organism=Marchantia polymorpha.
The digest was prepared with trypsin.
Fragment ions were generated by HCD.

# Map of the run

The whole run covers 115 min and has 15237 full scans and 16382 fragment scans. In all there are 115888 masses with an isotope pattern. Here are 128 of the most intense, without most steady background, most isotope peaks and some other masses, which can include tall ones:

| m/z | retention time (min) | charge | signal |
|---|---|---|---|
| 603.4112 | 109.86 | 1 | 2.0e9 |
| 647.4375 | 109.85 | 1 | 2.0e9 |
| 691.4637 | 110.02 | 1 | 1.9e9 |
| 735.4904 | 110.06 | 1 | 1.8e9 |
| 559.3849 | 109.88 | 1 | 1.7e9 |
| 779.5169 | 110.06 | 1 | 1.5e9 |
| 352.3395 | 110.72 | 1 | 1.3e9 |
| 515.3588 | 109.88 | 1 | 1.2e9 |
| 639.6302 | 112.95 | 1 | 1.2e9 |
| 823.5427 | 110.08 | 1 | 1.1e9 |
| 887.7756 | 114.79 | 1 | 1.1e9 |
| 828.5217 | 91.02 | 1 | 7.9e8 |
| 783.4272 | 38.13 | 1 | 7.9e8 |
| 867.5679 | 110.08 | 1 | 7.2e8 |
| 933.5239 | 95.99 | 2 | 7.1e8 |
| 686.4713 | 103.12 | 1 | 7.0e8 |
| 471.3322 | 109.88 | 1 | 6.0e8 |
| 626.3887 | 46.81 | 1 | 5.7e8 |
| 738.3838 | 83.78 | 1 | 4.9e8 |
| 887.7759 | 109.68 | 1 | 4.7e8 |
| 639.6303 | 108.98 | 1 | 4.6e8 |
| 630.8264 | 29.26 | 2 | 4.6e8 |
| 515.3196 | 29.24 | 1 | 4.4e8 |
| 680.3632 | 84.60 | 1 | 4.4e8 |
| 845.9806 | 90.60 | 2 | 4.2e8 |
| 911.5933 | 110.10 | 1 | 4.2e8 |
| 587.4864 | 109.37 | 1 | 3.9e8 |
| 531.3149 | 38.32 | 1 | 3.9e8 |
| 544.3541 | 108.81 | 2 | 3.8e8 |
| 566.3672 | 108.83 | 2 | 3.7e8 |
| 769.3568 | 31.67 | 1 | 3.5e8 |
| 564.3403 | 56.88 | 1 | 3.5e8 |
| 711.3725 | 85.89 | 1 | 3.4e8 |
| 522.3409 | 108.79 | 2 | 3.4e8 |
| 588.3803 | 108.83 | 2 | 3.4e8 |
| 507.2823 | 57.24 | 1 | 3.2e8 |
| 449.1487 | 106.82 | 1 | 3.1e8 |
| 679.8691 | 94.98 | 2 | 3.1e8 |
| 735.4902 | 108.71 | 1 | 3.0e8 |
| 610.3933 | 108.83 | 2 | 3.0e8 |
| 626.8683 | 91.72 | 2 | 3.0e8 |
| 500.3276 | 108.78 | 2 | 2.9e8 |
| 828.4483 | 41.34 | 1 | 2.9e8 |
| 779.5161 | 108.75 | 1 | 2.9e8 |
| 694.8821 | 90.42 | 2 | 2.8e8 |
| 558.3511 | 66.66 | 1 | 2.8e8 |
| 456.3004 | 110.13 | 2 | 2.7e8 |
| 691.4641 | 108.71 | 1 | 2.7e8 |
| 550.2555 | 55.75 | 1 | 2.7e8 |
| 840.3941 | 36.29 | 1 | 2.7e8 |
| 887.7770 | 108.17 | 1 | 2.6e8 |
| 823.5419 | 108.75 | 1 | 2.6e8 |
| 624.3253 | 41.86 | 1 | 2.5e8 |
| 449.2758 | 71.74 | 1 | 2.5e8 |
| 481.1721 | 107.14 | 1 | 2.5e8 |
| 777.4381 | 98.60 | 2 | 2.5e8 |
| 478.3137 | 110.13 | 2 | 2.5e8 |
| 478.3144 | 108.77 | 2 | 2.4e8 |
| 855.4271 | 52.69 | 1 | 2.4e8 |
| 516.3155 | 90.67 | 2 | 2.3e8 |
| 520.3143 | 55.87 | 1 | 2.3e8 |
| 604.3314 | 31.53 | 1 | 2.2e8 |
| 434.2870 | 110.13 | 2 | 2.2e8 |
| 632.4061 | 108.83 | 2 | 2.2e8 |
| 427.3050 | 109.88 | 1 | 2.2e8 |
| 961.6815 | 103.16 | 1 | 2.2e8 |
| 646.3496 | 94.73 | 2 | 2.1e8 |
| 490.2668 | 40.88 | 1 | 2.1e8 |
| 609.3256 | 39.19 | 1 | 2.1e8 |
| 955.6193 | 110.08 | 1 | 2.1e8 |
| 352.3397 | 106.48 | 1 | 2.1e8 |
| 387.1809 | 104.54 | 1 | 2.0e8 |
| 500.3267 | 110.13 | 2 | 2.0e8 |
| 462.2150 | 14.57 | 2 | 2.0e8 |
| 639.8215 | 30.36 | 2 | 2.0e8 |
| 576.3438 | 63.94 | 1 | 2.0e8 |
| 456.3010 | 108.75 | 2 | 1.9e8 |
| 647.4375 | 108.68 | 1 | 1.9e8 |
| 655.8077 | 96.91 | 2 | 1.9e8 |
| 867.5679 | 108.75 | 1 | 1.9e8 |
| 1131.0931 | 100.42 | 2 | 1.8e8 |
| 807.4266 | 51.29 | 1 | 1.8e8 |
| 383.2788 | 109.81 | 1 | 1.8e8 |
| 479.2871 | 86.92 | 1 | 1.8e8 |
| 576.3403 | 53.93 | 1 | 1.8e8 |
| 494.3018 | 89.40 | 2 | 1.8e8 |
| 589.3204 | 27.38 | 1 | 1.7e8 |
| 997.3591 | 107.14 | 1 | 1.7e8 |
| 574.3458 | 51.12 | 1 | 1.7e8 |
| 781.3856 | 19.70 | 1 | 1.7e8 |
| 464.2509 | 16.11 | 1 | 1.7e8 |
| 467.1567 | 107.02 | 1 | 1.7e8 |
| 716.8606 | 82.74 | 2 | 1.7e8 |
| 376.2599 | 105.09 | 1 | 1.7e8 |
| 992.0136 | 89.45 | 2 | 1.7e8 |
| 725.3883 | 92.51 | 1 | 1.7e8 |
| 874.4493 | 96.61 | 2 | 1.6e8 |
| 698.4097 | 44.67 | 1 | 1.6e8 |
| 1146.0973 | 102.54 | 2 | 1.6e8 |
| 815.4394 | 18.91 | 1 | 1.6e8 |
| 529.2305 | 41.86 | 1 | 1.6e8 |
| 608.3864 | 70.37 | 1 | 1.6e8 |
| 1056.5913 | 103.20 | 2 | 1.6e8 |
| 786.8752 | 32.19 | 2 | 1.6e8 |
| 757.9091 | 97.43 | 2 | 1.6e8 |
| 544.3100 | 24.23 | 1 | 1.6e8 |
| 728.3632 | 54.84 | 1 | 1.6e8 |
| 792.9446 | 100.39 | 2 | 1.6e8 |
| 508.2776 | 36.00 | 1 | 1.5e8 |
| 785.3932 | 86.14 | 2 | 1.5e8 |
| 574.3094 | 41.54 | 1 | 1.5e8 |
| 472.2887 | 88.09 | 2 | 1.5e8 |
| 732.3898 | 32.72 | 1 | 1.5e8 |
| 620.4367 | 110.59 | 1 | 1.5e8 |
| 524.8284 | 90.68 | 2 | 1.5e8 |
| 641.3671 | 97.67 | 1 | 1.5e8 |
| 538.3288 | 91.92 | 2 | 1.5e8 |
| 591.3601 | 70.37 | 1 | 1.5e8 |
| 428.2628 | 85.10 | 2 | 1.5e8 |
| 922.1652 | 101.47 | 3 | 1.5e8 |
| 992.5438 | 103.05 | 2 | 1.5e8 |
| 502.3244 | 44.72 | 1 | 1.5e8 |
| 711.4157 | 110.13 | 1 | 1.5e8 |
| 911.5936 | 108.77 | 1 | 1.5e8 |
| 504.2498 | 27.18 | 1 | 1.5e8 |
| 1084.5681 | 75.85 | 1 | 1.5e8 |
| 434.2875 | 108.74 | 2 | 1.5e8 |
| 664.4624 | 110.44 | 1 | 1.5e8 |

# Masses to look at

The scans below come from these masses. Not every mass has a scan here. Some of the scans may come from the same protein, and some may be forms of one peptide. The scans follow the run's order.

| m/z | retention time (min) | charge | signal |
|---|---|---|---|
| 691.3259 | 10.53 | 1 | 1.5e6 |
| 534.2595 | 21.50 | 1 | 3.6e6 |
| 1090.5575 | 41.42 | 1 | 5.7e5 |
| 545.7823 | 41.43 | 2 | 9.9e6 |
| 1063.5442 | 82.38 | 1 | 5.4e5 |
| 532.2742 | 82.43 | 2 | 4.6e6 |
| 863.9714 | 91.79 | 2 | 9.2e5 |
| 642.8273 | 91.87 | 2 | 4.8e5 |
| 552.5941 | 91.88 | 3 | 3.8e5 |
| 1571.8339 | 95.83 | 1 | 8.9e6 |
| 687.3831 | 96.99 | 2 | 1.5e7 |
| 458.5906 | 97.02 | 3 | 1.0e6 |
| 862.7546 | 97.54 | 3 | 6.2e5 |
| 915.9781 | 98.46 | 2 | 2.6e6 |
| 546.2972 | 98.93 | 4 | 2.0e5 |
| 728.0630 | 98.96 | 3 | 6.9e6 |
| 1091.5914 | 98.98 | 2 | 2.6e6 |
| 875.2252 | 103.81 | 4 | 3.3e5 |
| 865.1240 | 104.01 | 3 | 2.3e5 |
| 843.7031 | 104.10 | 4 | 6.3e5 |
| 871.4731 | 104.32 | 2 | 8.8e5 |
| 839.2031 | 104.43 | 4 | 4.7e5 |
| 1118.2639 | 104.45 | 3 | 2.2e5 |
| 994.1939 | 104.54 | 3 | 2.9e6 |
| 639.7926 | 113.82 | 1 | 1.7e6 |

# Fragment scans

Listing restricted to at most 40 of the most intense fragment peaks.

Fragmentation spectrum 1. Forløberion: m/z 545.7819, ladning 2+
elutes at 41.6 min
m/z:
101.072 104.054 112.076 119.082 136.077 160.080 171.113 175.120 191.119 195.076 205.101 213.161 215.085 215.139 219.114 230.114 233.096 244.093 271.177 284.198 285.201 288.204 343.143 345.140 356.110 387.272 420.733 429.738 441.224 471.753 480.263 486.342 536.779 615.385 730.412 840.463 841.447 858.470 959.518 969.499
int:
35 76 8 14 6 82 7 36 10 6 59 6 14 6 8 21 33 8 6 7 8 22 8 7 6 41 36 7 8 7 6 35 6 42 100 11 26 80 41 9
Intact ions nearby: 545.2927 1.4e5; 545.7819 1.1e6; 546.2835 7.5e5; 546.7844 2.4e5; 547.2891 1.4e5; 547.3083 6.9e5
Annotation: 730.41 [y6]; 858.47 [y7]; 104.05 [M immonium]; 205.10 [a2]; 615.39 [y5]; 387.27 [y3]; 959.52 [y8]; 420.73 [y7-H2O²⁺]; 175.12 [y1]; 486.34 [y4]; 101.07 [Q immonium]; 233.10 [b2]; 841.45 [y7-NH3]; 288.20 [y2]; 230.11 [int(TQ)]; 215.09 [b2-H2O]; 840.46 [y7-H2O]; 343.14 [b3-H2O]; 244.09 [int(QD)]; 345.14 [int(TQD)]; 471.75 [y8-NH3²⁺]; 429.74 [y7²⁺]; 480.26 [y8²⁺]; 536.78 [prec-H2O²⁺]; 271.18 [y2-NH3]; 213.16 [int(VI)]
Interpretation: MTQDEVVIR [very strong, 99%]
Protein: Biotin carboxylase (AXG93_669s1170, A0A176W9Z8)

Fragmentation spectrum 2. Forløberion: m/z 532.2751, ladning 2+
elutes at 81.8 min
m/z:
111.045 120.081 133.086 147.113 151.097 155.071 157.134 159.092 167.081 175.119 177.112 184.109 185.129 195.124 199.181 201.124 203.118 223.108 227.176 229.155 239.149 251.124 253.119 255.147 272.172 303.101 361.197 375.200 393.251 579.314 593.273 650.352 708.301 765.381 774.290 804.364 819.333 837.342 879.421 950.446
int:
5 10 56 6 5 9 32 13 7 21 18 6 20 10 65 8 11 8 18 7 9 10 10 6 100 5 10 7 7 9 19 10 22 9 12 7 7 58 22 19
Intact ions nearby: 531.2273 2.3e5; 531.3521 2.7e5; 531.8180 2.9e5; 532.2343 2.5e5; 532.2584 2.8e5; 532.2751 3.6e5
Annotation: 157.13 [a2]; 879.42 [y8]; 185.13 [b2]; 650.35 [y6]; 120.08 [F immonium]; 765.38 [y7]; 579.31 [y5]; 229.16 [y2-NH3]; 393.25 [y3]; 147.11 [y1]
Interpretation: LANDAGEFVK [very strong, 99%]
Protein: Biotin carboxylase (AXG93_669s1170, A0A176W9Z8)
Likely also present: LLEDSMAER/2 at m/z 532.26, with 175.12 [y1]; 227.18 [b2]; 375.20 [y3]; 593.27 [y5]; 708.30 [y6]; 837.34 [y7]

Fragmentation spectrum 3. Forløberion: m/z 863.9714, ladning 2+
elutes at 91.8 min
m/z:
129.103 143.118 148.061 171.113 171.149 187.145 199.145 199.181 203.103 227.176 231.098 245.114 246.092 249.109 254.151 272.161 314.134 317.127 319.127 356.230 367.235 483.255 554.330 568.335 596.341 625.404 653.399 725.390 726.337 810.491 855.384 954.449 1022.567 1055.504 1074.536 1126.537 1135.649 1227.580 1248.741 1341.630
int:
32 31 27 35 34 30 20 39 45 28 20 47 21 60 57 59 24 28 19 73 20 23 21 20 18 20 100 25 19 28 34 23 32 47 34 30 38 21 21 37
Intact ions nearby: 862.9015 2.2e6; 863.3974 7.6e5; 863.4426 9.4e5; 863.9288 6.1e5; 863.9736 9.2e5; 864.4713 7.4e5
Annotation: 653.40 [b7]; 356.23 [b4]; 249.11 [y2]; 254.15 [int(GVP)]; 1135.65 [b13]; 1074.54 [y11]; 1022.57 [b12]; 148.06 [y1]; 483.26 [int(PGSAGL)]; 554.33 [b6]; 1248.74 [b14]; 231.10 [y2-H2O]; 625.40 [a7]
Interpretation: KAGVPTVPGSAGLIETTE [strong, 90%]
Protein: Biotin carboxylase (AXG93_669s1170, A0A176W9Z8)

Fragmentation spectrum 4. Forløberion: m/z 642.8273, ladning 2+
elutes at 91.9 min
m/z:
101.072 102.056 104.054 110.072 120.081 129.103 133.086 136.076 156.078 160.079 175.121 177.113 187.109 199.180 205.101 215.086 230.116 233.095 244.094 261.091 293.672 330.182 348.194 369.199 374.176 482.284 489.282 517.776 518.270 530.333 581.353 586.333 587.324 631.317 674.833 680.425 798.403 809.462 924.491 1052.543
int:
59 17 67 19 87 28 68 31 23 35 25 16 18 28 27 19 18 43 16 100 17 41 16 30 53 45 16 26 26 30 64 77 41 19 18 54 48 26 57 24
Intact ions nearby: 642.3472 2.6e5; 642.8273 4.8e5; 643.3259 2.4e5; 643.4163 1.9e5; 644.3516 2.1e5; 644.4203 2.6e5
Against scan 1, this peptide measures about 194.09 Da heavier. Shared peaks include that scan's b2. Shifted by that mass: scan 1's y2 to 482.28 (y4 here), y3 to 581.35 (y5 here), y4 to 680.43 (y6 here), y5 to 809.46 (y7 here), y6 to 924.49 (y8 here).
Annotation: 104.05 [M immonium]; 581.35 [y5]; 101.07 [Q immonium]; 924.49 [y8]; 680.43 [y6]; 482.28 [y4]; 233.10 [b2]; 369.20 [y3]; 205.10 [a2]; 517.78 [y9-H2O²⁺]; 809.46 [y7]; 518.27 [y9-NH3²⁺]; 1052.54 [y9]; 156.08 [y1]; 110.07 [H immonium]; 215.09 [b2-H2O]; 102.06 [E immonium]
Interpretation: MTQDEVVIRGH [strong, 90%]
Protein: Biotin carboxylase (AXG93_669s1170, A0A176W9Z8)

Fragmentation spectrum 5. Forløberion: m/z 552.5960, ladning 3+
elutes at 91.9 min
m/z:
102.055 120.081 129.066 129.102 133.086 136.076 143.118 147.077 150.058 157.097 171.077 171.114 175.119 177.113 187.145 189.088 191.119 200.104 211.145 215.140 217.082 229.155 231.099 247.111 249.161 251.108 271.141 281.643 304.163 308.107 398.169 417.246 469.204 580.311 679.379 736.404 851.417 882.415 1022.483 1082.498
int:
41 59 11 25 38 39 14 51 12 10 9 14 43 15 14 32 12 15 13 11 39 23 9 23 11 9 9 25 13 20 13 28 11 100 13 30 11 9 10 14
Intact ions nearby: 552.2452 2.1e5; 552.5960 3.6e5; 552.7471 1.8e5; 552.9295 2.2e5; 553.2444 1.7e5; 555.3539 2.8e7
Annotation: 580.31 [y4]; 120.08 [F immonium]; 175.12 [y1]; 102.06 [E immonium]; 217.08 [b2]; 136.08 [Y immonium]; 189.09 [a2]; 736.40 [y6]; 417.25 [y3]; 129.10 [int(GV-CO)]; 200.10 [int(AGA)]; 398.17 [b5-H2O]; 304.16 [y2]; 679.38 [y5]; 129.07 [int(AG)]; 469.20 [b6-H2O]; 157.10 [int(GV)]; 1022.48 [y9]; 271.14 [int(AGAA)]
Interpretation: SEAGAAFGNDGVYLER [very strong, 99%]
Protein: Biotin carboxylase (AXG93_669s1170, A0A176W9Z8)

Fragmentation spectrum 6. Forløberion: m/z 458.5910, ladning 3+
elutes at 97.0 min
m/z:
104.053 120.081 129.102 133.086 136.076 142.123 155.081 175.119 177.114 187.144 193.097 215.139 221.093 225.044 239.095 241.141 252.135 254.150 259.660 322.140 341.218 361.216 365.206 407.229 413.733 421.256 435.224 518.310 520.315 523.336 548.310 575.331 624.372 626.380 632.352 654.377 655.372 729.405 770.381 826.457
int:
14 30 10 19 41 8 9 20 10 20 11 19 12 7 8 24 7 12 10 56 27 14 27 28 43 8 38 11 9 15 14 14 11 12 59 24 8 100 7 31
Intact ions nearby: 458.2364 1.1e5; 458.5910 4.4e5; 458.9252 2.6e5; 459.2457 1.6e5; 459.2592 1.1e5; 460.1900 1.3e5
Annotation: 729.41 [y7]; 632.35 [y6]; 322.14 [int(TGY)]; 413.73 [y8²⁺]; 136.08 [Y immonium]; 435.22 [b4]; 826.46 [y8]; 120.08 [F immonium]; 407.23 [a4]; 365.21 [y7²⁺]; 187.14 [a2]; 175.12 [y1]; 215.14 [b2]; 548.31 [b5]; 575.33 [y5]; 221.09 [int(GY)]; 254.15 [b3-H2O]; 193.10 [int(GY-CO)]; 518.31 [y4]; 259.66 [y4²⁺]; 520.32 [a5]; 155.08 [int(PG)]; 421.26 [y3]; 252.14 [int(PPG)]
Interpretation: ITGYLPPGGPFVR [very strong, 99%]
Protein: Biotin carboxylase (AXG93_669s1170, A0A176W9Z8)

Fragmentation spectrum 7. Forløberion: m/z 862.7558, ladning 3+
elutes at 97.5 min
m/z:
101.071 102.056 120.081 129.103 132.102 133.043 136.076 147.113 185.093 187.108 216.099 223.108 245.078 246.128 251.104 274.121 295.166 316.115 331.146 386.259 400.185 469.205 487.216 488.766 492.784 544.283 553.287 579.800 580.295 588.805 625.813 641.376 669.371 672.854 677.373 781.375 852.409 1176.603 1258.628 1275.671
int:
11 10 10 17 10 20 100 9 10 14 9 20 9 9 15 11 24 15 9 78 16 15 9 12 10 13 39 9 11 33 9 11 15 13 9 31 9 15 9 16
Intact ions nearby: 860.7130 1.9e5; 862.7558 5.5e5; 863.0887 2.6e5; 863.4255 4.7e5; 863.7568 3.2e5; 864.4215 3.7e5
Annotation: 136.08 [Y immonium]; 553.29 [b10²⁺]; 588.81 [b11²⁺]; 781.38 [y7]; 295.17 [y2]; 133.04 [C(cam) immonium]; 223.11 [int(SY-CO)]; 1275.67 [b12]; 400.19 [int(PSSQ)]; 1176.60 [b11]; 316.12 [int(ADE)]; 251.10 [int(SY)]; 544.28 [b10-H2O²⁺]; 488.77 [b9²⁺]; 101.07 [a1]; 274.12 [int(C(cam)I)]; 580.30 [b11-NH3²⁺]; 132.10 [y1]; 102.06 [E immonium]; 185.09 [int(PS)]; 677.37 [b6]; 246.13 [int(C(cam)I-CO)]; 216.10 [int(SQ)]; 487.22 [int(PSSQS)]; 331.15 [int(AVC(cam))]; 579.80 [b11-H2O²⁺]; 245.08 [int(DE)]; 852.41 [y8]
Interpretation: QALHVQLADEAVC(cam)IGEAPSSQSYL [strong, 90%]
Protein: Biotin carboxylase (AXG93_669s1170, A0A176W9Z8)

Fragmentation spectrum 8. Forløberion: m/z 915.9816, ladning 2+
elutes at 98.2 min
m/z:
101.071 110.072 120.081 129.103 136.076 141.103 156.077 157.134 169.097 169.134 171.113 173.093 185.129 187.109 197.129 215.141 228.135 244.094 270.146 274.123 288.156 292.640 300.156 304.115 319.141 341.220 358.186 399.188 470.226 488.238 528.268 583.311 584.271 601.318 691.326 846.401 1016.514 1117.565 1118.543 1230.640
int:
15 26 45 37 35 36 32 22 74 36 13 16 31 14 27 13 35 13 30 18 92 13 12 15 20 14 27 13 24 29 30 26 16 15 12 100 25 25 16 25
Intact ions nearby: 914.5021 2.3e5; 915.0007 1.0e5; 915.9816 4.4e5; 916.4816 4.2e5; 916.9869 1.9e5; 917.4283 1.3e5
Annotation: 846.40 [y7]; 136.08 [Y immonium]; 156.08 [y1]; 185.13 [b2]; 528.27 [int(PTTLD)]; 488.24 [b5]; 110.07 [H immonium]; 583.31 [b6-H2O]; 1117.57 [y10]; 1230.64 [y11]; 1016.51 [y9]; 470.23 [b5-H2O]; 157.13 [a2]; 319.14 [y2]; 601.32 [b6]; 304.12 [int(SDT)]; 300.16 [int(PTT)]
Interpretation: ALSDTIITGIPTTLDYH [very strong, 99%]
Protein: Biotin carboxylase (AXG93_669s1170, A0A176W9Z8)

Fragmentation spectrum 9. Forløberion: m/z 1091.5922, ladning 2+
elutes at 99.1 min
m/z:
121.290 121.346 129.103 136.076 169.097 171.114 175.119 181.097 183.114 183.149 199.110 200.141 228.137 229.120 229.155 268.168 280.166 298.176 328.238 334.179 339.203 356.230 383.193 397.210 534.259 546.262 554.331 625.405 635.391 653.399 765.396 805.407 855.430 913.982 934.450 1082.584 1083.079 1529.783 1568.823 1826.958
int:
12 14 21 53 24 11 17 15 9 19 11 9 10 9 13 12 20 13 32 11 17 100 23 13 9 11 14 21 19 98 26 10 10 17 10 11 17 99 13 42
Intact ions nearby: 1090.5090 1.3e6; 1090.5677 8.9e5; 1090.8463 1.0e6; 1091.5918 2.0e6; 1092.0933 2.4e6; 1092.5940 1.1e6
Compared with scan 3, this peptide measures about 455.24 Da heavier. The peaks in common include that scan's b4, b6 and b7. Shifted by that mass: that scan's y11 to 1529.78 (y15 here).
Annotation: 356.23 [b4]; 1529.78 [y15]; 653.40 [b7]; 1826.96 [y18]; 328.24 [a4]; 765.40 [y15²⁺]; 625.41 [a7]; 280.17 [int(VPT-H2O)]; 635.39 [b7-H2O]; 1083.08 [prec-NH3²⁺]; 339.20 [b4-NH3]; 913.98 [y18²⁺]; 175.12 [y1]; 181.10 [int(PT-H2O)]; 554.33 [b6]; 298.18 [int(VPT)]; 199.11 [int(PT)]; 171.11 [int(GL)]; 1082.58 [prec-H2O²⁺]; 228.14 [int(AGV)]; 805.41 [y7]; 934.45 [y8]; 183.11 [b2-NH3]; 200.14 [b2]
Interpretation: KAGVPTVPGSAGLIETTEEAVR [strong, 90%]
Protein: Biotin carboxylase (AXG93_669s1170, A0A176W9Z8)

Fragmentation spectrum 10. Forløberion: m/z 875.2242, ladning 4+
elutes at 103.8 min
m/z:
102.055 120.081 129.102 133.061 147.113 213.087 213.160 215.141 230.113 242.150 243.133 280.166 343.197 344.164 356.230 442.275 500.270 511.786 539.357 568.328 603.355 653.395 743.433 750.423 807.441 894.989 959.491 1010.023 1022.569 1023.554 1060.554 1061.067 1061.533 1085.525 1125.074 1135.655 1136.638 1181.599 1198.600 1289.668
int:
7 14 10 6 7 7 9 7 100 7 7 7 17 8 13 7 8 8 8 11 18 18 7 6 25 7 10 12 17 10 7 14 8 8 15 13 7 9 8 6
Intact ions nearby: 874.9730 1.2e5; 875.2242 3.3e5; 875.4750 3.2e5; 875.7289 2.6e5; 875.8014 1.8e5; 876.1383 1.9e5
Annotation: 807.44 [y7]; 603.36 [y5]; 653.40 [b7]; 1022.57 [b12]; 1125.07 [y20²⁺]; 120.08 [F immonium]; 356.23 [b4]; 1135.66 [b13]; 1010.02 [y18²⁺]; 568.33 [b13²⁺]; 129.10 [y1-H2O]; 959.49 [y17²⁺]; 1181.60 [y21²⁺]; 511.79 [b12²⁺]; 539.36 [y5-CH4SO]; 344.16 [int(PVM(ox))]; 894.99 [y16²⁺]; 147.11 [y1]; 215.14 [int(IE-CO)]; 243.13 [int(IE)]; 242.15 [int(AGL)]; 102.06 [E immonium]; 1060.55 [y19²⁺]; 750.42 [y6]
Interpretation: KAGVPTVPGSAGLIETTEEAVRVANEIGFPVM(ox)IK isolated at M+1 [strong, 90%]
Protein: Biotin carboxylase (AXG93_669s1170, A0A176W9Z8)

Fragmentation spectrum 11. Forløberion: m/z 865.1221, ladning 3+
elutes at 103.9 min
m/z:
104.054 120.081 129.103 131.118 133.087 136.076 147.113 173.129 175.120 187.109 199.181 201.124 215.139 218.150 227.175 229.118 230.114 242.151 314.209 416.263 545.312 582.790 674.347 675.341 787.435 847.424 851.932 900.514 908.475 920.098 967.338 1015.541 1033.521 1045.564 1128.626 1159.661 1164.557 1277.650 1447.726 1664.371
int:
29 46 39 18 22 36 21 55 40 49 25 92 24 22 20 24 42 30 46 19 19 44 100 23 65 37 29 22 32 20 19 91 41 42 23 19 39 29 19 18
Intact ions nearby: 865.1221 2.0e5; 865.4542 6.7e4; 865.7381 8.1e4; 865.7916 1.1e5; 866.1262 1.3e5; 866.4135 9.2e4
Annotation: 674.35 [y5]; 201.12 [int(VT)]; 1015.54 [y8]; 787.44 [y6]; 173.13 [int(VT-CO)]; 582.79 [b10²⁺]; 1033.52 [b9]; 175.12 [y1]; 1164.56 [b10]; 847.42 [b15²⁺]; 242.15 [b2]; 104.05 [M immonium]; 1277.65 [b11]; 199.18 [int(LI-CO)]; 229.12 [int(VE)]; 215.14 [int(IT)]; 1128.63 [y9]; 900.51 [y7]; 227.18 [int(LI)]; 416.26 [y3]; 545.31 [y4]; 1447.73 [b13-H2O]
Interpretation: IQVEHPVTEMITSIDLIEEQIR [very strong, 99%]
Protein: Biotin carboxylase (AXG93_669s1170, A0A176W9Z8)

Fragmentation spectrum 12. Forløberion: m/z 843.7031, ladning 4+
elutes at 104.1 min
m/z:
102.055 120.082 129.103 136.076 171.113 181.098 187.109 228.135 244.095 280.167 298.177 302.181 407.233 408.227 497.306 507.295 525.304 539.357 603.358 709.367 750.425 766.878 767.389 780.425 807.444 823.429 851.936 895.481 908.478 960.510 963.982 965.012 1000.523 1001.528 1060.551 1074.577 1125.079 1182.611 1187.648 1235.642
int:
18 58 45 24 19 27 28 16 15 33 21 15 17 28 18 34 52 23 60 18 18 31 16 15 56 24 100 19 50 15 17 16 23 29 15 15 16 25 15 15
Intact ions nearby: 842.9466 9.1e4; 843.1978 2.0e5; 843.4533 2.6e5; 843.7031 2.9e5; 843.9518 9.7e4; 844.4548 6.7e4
Annotation: 603.36 [y5]; 120.08 [F immonium]; 807.44 [y7]; 525.30 [b6]; 129.10 [y1-H2O]; 507.30 [b6-H2O]; 280.17 [int(VPT-H2O)]; 1001.53 [y18-NH3²⁺]; 408.23 [b5-H2O]; 539.36 [y5-CH4SO]; 298.18 [int(VPT)]; 497.31 [a6]; 750.43 [y6]; 102.06 [E immonium]; 407.23 [y3]; 1125.08 [y20²⁺]; 228.14 [b3]; 1060.55 [y19²⁺]; 302.18 [y5²⁺]
Interpretation: AGVPTVPGSAGLIETTEEAVRVANEIGFPVM(ox)IK isolated at M+3 [strong, 90%]
Protein: Biotin carboxylase (AXG93_669s1170, A0A176W9Z8)

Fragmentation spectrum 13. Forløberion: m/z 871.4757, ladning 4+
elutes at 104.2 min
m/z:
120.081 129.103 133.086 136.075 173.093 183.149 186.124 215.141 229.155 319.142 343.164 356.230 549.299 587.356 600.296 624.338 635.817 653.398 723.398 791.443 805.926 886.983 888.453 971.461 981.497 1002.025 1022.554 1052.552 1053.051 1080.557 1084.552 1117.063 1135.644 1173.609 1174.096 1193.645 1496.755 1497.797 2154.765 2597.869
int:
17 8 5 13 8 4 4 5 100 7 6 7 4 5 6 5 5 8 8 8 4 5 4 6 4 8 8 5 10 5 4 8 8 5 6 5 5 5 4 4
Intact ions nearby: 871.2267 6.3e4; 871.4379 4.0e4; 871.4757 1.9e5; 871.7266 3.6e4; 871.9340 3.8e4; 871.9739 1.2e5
Annotation: 120.08 [b3-H2O²⁺]; 1053.05 [y19²⁺ 13C]; 129.10 [y1-H2O]; 1002.03 [y18²⁺]; 791.44 [y7]; 653.40 [b7]; 1022.55 [b12]; 1135.64 [b13]; 1117.06 [y20²⁺]; 356.23 [b4]; 1052.55 [y19²⁺]; 886.98 [y16²⁺]; 1173.61 [y21²⁺]; 587.36 [y5]
Interpretation: KAGVPTVPGSAGLIETTEEAVRVANEIGFPVMIK isolated at M+2 [strong, 90%]
Protein: Biotin carboxylase (AXG93_669s1170, A0A176W9Z8)

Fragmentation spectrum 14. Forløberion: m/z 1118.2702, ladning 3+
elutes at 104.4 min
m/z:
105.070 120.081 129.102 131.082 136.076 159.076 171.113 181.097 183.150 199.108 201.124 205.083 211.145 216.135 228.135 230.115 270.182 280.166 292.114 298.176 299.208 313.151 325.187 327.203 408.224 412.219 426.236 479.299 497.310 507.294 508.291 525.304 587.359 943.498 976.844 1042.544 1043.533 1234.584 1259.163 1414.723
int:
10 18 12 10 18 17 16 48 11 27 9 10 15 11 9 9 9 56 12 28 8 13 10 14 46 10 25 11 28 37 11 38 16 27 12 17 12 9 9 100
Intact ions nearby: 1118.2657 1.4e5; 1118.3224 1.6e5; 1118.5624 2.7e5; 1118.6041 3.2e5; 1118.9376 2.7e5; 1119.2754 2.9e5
Annotation: 280.17 [int(VPT-H2O)]; 408.22 [b5-H2O]; 525.30 [b6]; 507.29 [b6-H2O]; 298.18 [int(VPT)]; 497.31 [a6]; 426.24 [b5]; 120.08 [F immonium]; 587.36 [y5]; 313.15 [int(PGSA)]; 129.10 [y1-H2O]; 508.29 [y9-H2O²⁺]; 325.19 [b4]; 228.14 [b3]
Interpretation: AGVPTVPGSAGLIETTEEAVRVANEIGFPVMIK [weak, 60%]
Protein: Biotin carboxylase (AXG93_669s1170, A0A176W9Z8), if the peptide is right

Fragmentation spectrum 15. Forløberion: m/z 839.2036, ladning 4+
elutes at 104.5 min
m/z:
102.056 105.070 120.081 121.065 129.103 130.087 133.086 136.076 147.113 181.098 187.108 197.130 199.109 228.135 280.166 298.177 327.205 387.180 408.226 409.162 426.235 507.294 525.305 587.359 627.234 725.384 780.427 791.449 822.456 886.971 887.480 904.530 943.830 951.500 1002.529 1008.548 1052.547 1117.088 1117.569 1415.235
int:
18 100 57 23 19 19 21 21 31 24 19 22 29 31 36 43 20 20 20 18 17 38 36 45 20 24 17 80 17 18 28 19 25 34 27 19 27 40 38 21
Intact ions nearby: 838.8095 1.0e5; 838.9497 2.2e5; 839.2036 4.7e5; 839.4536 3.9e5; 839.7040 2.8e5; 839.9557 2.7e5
Annotation: 791.45 [y7]; 120.08 [F immonium]; 587.36 [y5]; 298.18 [int(VPT)]; 1117.09 [y20²⁺]; 507.29 [b6-H2O]; 525.31 [b6]; 280.17 [int(VPT-H2O)]; 951.50 [y17²⁺]; 228.14 [b3]; 147.11 [y1]; 199.11 [int(PT)]; 1052.55 [y19²⁺]; 181.10 [int(PT-H2O)]; 197.13 [int(VP)]; 408.23 [b5-H2O]; 904.53 [y8]; 129.10 [y1-H2O]; 130.09 [y1-NH3]; 102.06 [E immonium]; 426.24 [b5]; 822.46 [y15²⁺]
Interpretation: AGVPTVPGSAGLIETTEEAVRVANEIGFPVMIK isolated at M+1 [moderate, 75%] or AGVPTVPGSAGLIETTEEAVRVAN(deam)EIGFPVMIK [very weak, 15%]
Protein: Biotin carboxylase (AXG93_669s1170, A0A176W9Z8)

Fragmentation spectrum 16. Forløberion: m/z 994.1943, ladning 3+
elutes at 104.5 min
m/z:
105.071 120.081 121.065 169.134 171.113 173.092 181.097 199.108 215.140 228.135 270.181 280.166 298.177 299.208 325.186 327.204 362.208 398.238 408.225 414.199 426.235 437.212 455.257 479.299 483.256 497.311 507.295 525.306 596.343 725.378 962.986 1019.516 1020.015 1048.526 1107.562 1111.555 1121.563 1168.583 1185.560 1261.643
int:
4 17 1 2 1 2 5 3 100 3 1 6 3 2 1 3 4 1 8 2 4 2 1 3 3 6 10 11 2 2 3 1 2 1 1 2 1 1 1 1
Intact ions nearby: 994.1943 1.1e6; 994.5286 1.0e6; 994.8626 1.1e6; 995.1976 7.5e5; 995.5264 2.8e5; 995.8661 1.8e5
Annotation: 215.14 [y2]; 120.08 [F immonium]; 525.31 [b6]; 507.30 [b6-H2O]; 408.23 [b5-H2O]; 280.17 [int(VPT-H2O)]; 497.31 [a6]; 181.10 [int(PT-H2O)]; 426.24 [b5]; 362.21 [y3]; 298.18 [int(VPT)]; 199.11 [int(PT)]; 483.26 [int(PGSAGL)]; 228.14 [b3]; 414.20 [int(VANE)]; 325.19 [b4]; 398.24 [a5]; 171.11 [int(GL)]
Interpretation: AGVPTVPGSAGLIETTEEAVRVANEIGFPV [weak, 60%]
Protein: Biotin carboxylase (AXG93_669s1170, A0A176W9Z8), if the peptide is right

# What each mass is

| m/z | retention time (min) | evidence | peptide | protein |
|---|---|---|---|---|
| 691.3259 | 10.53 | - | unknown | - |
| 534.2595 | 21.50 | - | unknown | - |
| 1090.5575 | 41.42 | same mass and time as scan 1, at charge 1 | MTQDEVVIR | Biotin carboxylase (A0A176W9Z8) |
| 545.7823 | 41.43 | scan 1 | MTQDEVVIR | Biotin carboxylase (A0A176W9Z8) |
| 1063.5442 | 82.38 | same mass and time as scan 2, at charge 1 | LANDAGEFVK | Biotin carboxylase (A0A176W9Z8) |
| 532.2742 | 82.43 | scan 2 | LANDAGEFVK | Biotin carboxylase (A0A176W9Z8) |
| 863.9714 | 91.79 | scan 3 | KAGVPTVPGSAGLIETTE | Biotin carboxylase (A0A176W9Z8) |
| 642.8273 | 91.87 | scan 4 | MTQDEVVIRGH | Biotin carboxylase (A0A176W9Z8) |
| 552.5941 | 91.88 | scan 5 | SEAGAAFGNDGVYLER | Biotin carboxylase (A0A176W9Z8) |
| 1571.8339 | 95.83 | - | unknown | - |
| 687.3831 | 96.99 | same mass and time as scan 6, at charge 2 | ITGYLPPGGPFVR | Biotin carboxylase (A0A176W9Z8) |
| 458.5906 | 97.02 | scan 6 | ITGYLPPGGPFVR | Biotin carboxylase (A0A176W9Z8) |
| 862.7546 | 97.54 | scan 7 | QALHVQLADEAVC(cam)IGEAPSSQSYL | Biotin carboxylase (A0A176W9Z8) |
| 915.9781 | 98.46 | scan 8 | ALSDTIITGIPTTLDYH | Biotin carboxylase (A0A176W9Z8) |
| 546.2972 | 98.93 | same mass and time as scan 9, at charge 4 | KAGVPTVPGSAGLIETTEEAVR | Biotin carboxylase (A0A176W9Z8) |
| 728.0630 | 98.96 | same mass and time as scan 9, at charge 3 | KAGVPTVPGSAGLIETTEEAVR | Biotin carboxylase (A0A176W9Z8) |
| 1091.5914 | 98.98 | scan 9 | KAGVPTVPGSAGLIETTEEAVR | Biotin carboxylase (A0A176W9Z8) |
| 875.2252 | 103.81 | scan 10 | KAGVPTVPGSAGLIETTEEAVRVANEIGFPVM(ox)IK isolated at M+1 | Biotin carboxylase (A0A176W9Z8) |
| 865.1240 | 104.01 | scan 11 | IQVEHPVTEMITSIDLIEEQIR | Biotin carboxylase (A0A176W9Z8) |
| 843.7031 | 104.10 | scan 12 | AGVPTVPGSAGLIETTEEAVRVANEIGFPVM(ox)IK isolated at M+3 | Biotin carboxylase (A0A176W9Z8) |
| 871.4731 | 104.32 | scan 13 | KAGVPTVPGSAGLIETTEEAVRVANEIGFPVMIK isolated at M+2 | Biotin carboxylase (A0A176W9Z8) |
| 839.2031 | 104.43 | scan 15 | AGVPTVPGSAGLIETTEEAVRVANEIGFPVMIK isolated at M+1 (uncertain) | Biotin carboxylase (A0A176W9Z8) |
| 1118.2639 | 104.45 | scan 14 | AGVPTVPGSAGLIETTEEAVRVANEIGFPVMIK (uncertain) | Biotin carboxylase (A0A176W9Z8), if the peptide is right |
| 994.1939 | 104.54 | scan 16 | AGVPTVPGSAGLIETTEEAVRVANEIGFPV (uncertain) | Biotin carboxylase (A0A176W9Z8), if the peptide is right |
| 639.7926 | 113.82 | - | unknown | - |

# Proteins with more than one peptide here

- Scans 1, 2, 3, 4, 5, 6, 7, 8, 9, 10, 11, 12, 13 and 15: 12 peptides of Biotin carboxylase (AXG93_669s1170, A0A176W9Z8). These scans cover residues 135-158, 222-255, 267-276, 283-298, 391-412, 421-431, 453-465 and 504-520 of its 567 residues. Scans 14 and 16 may belong here too.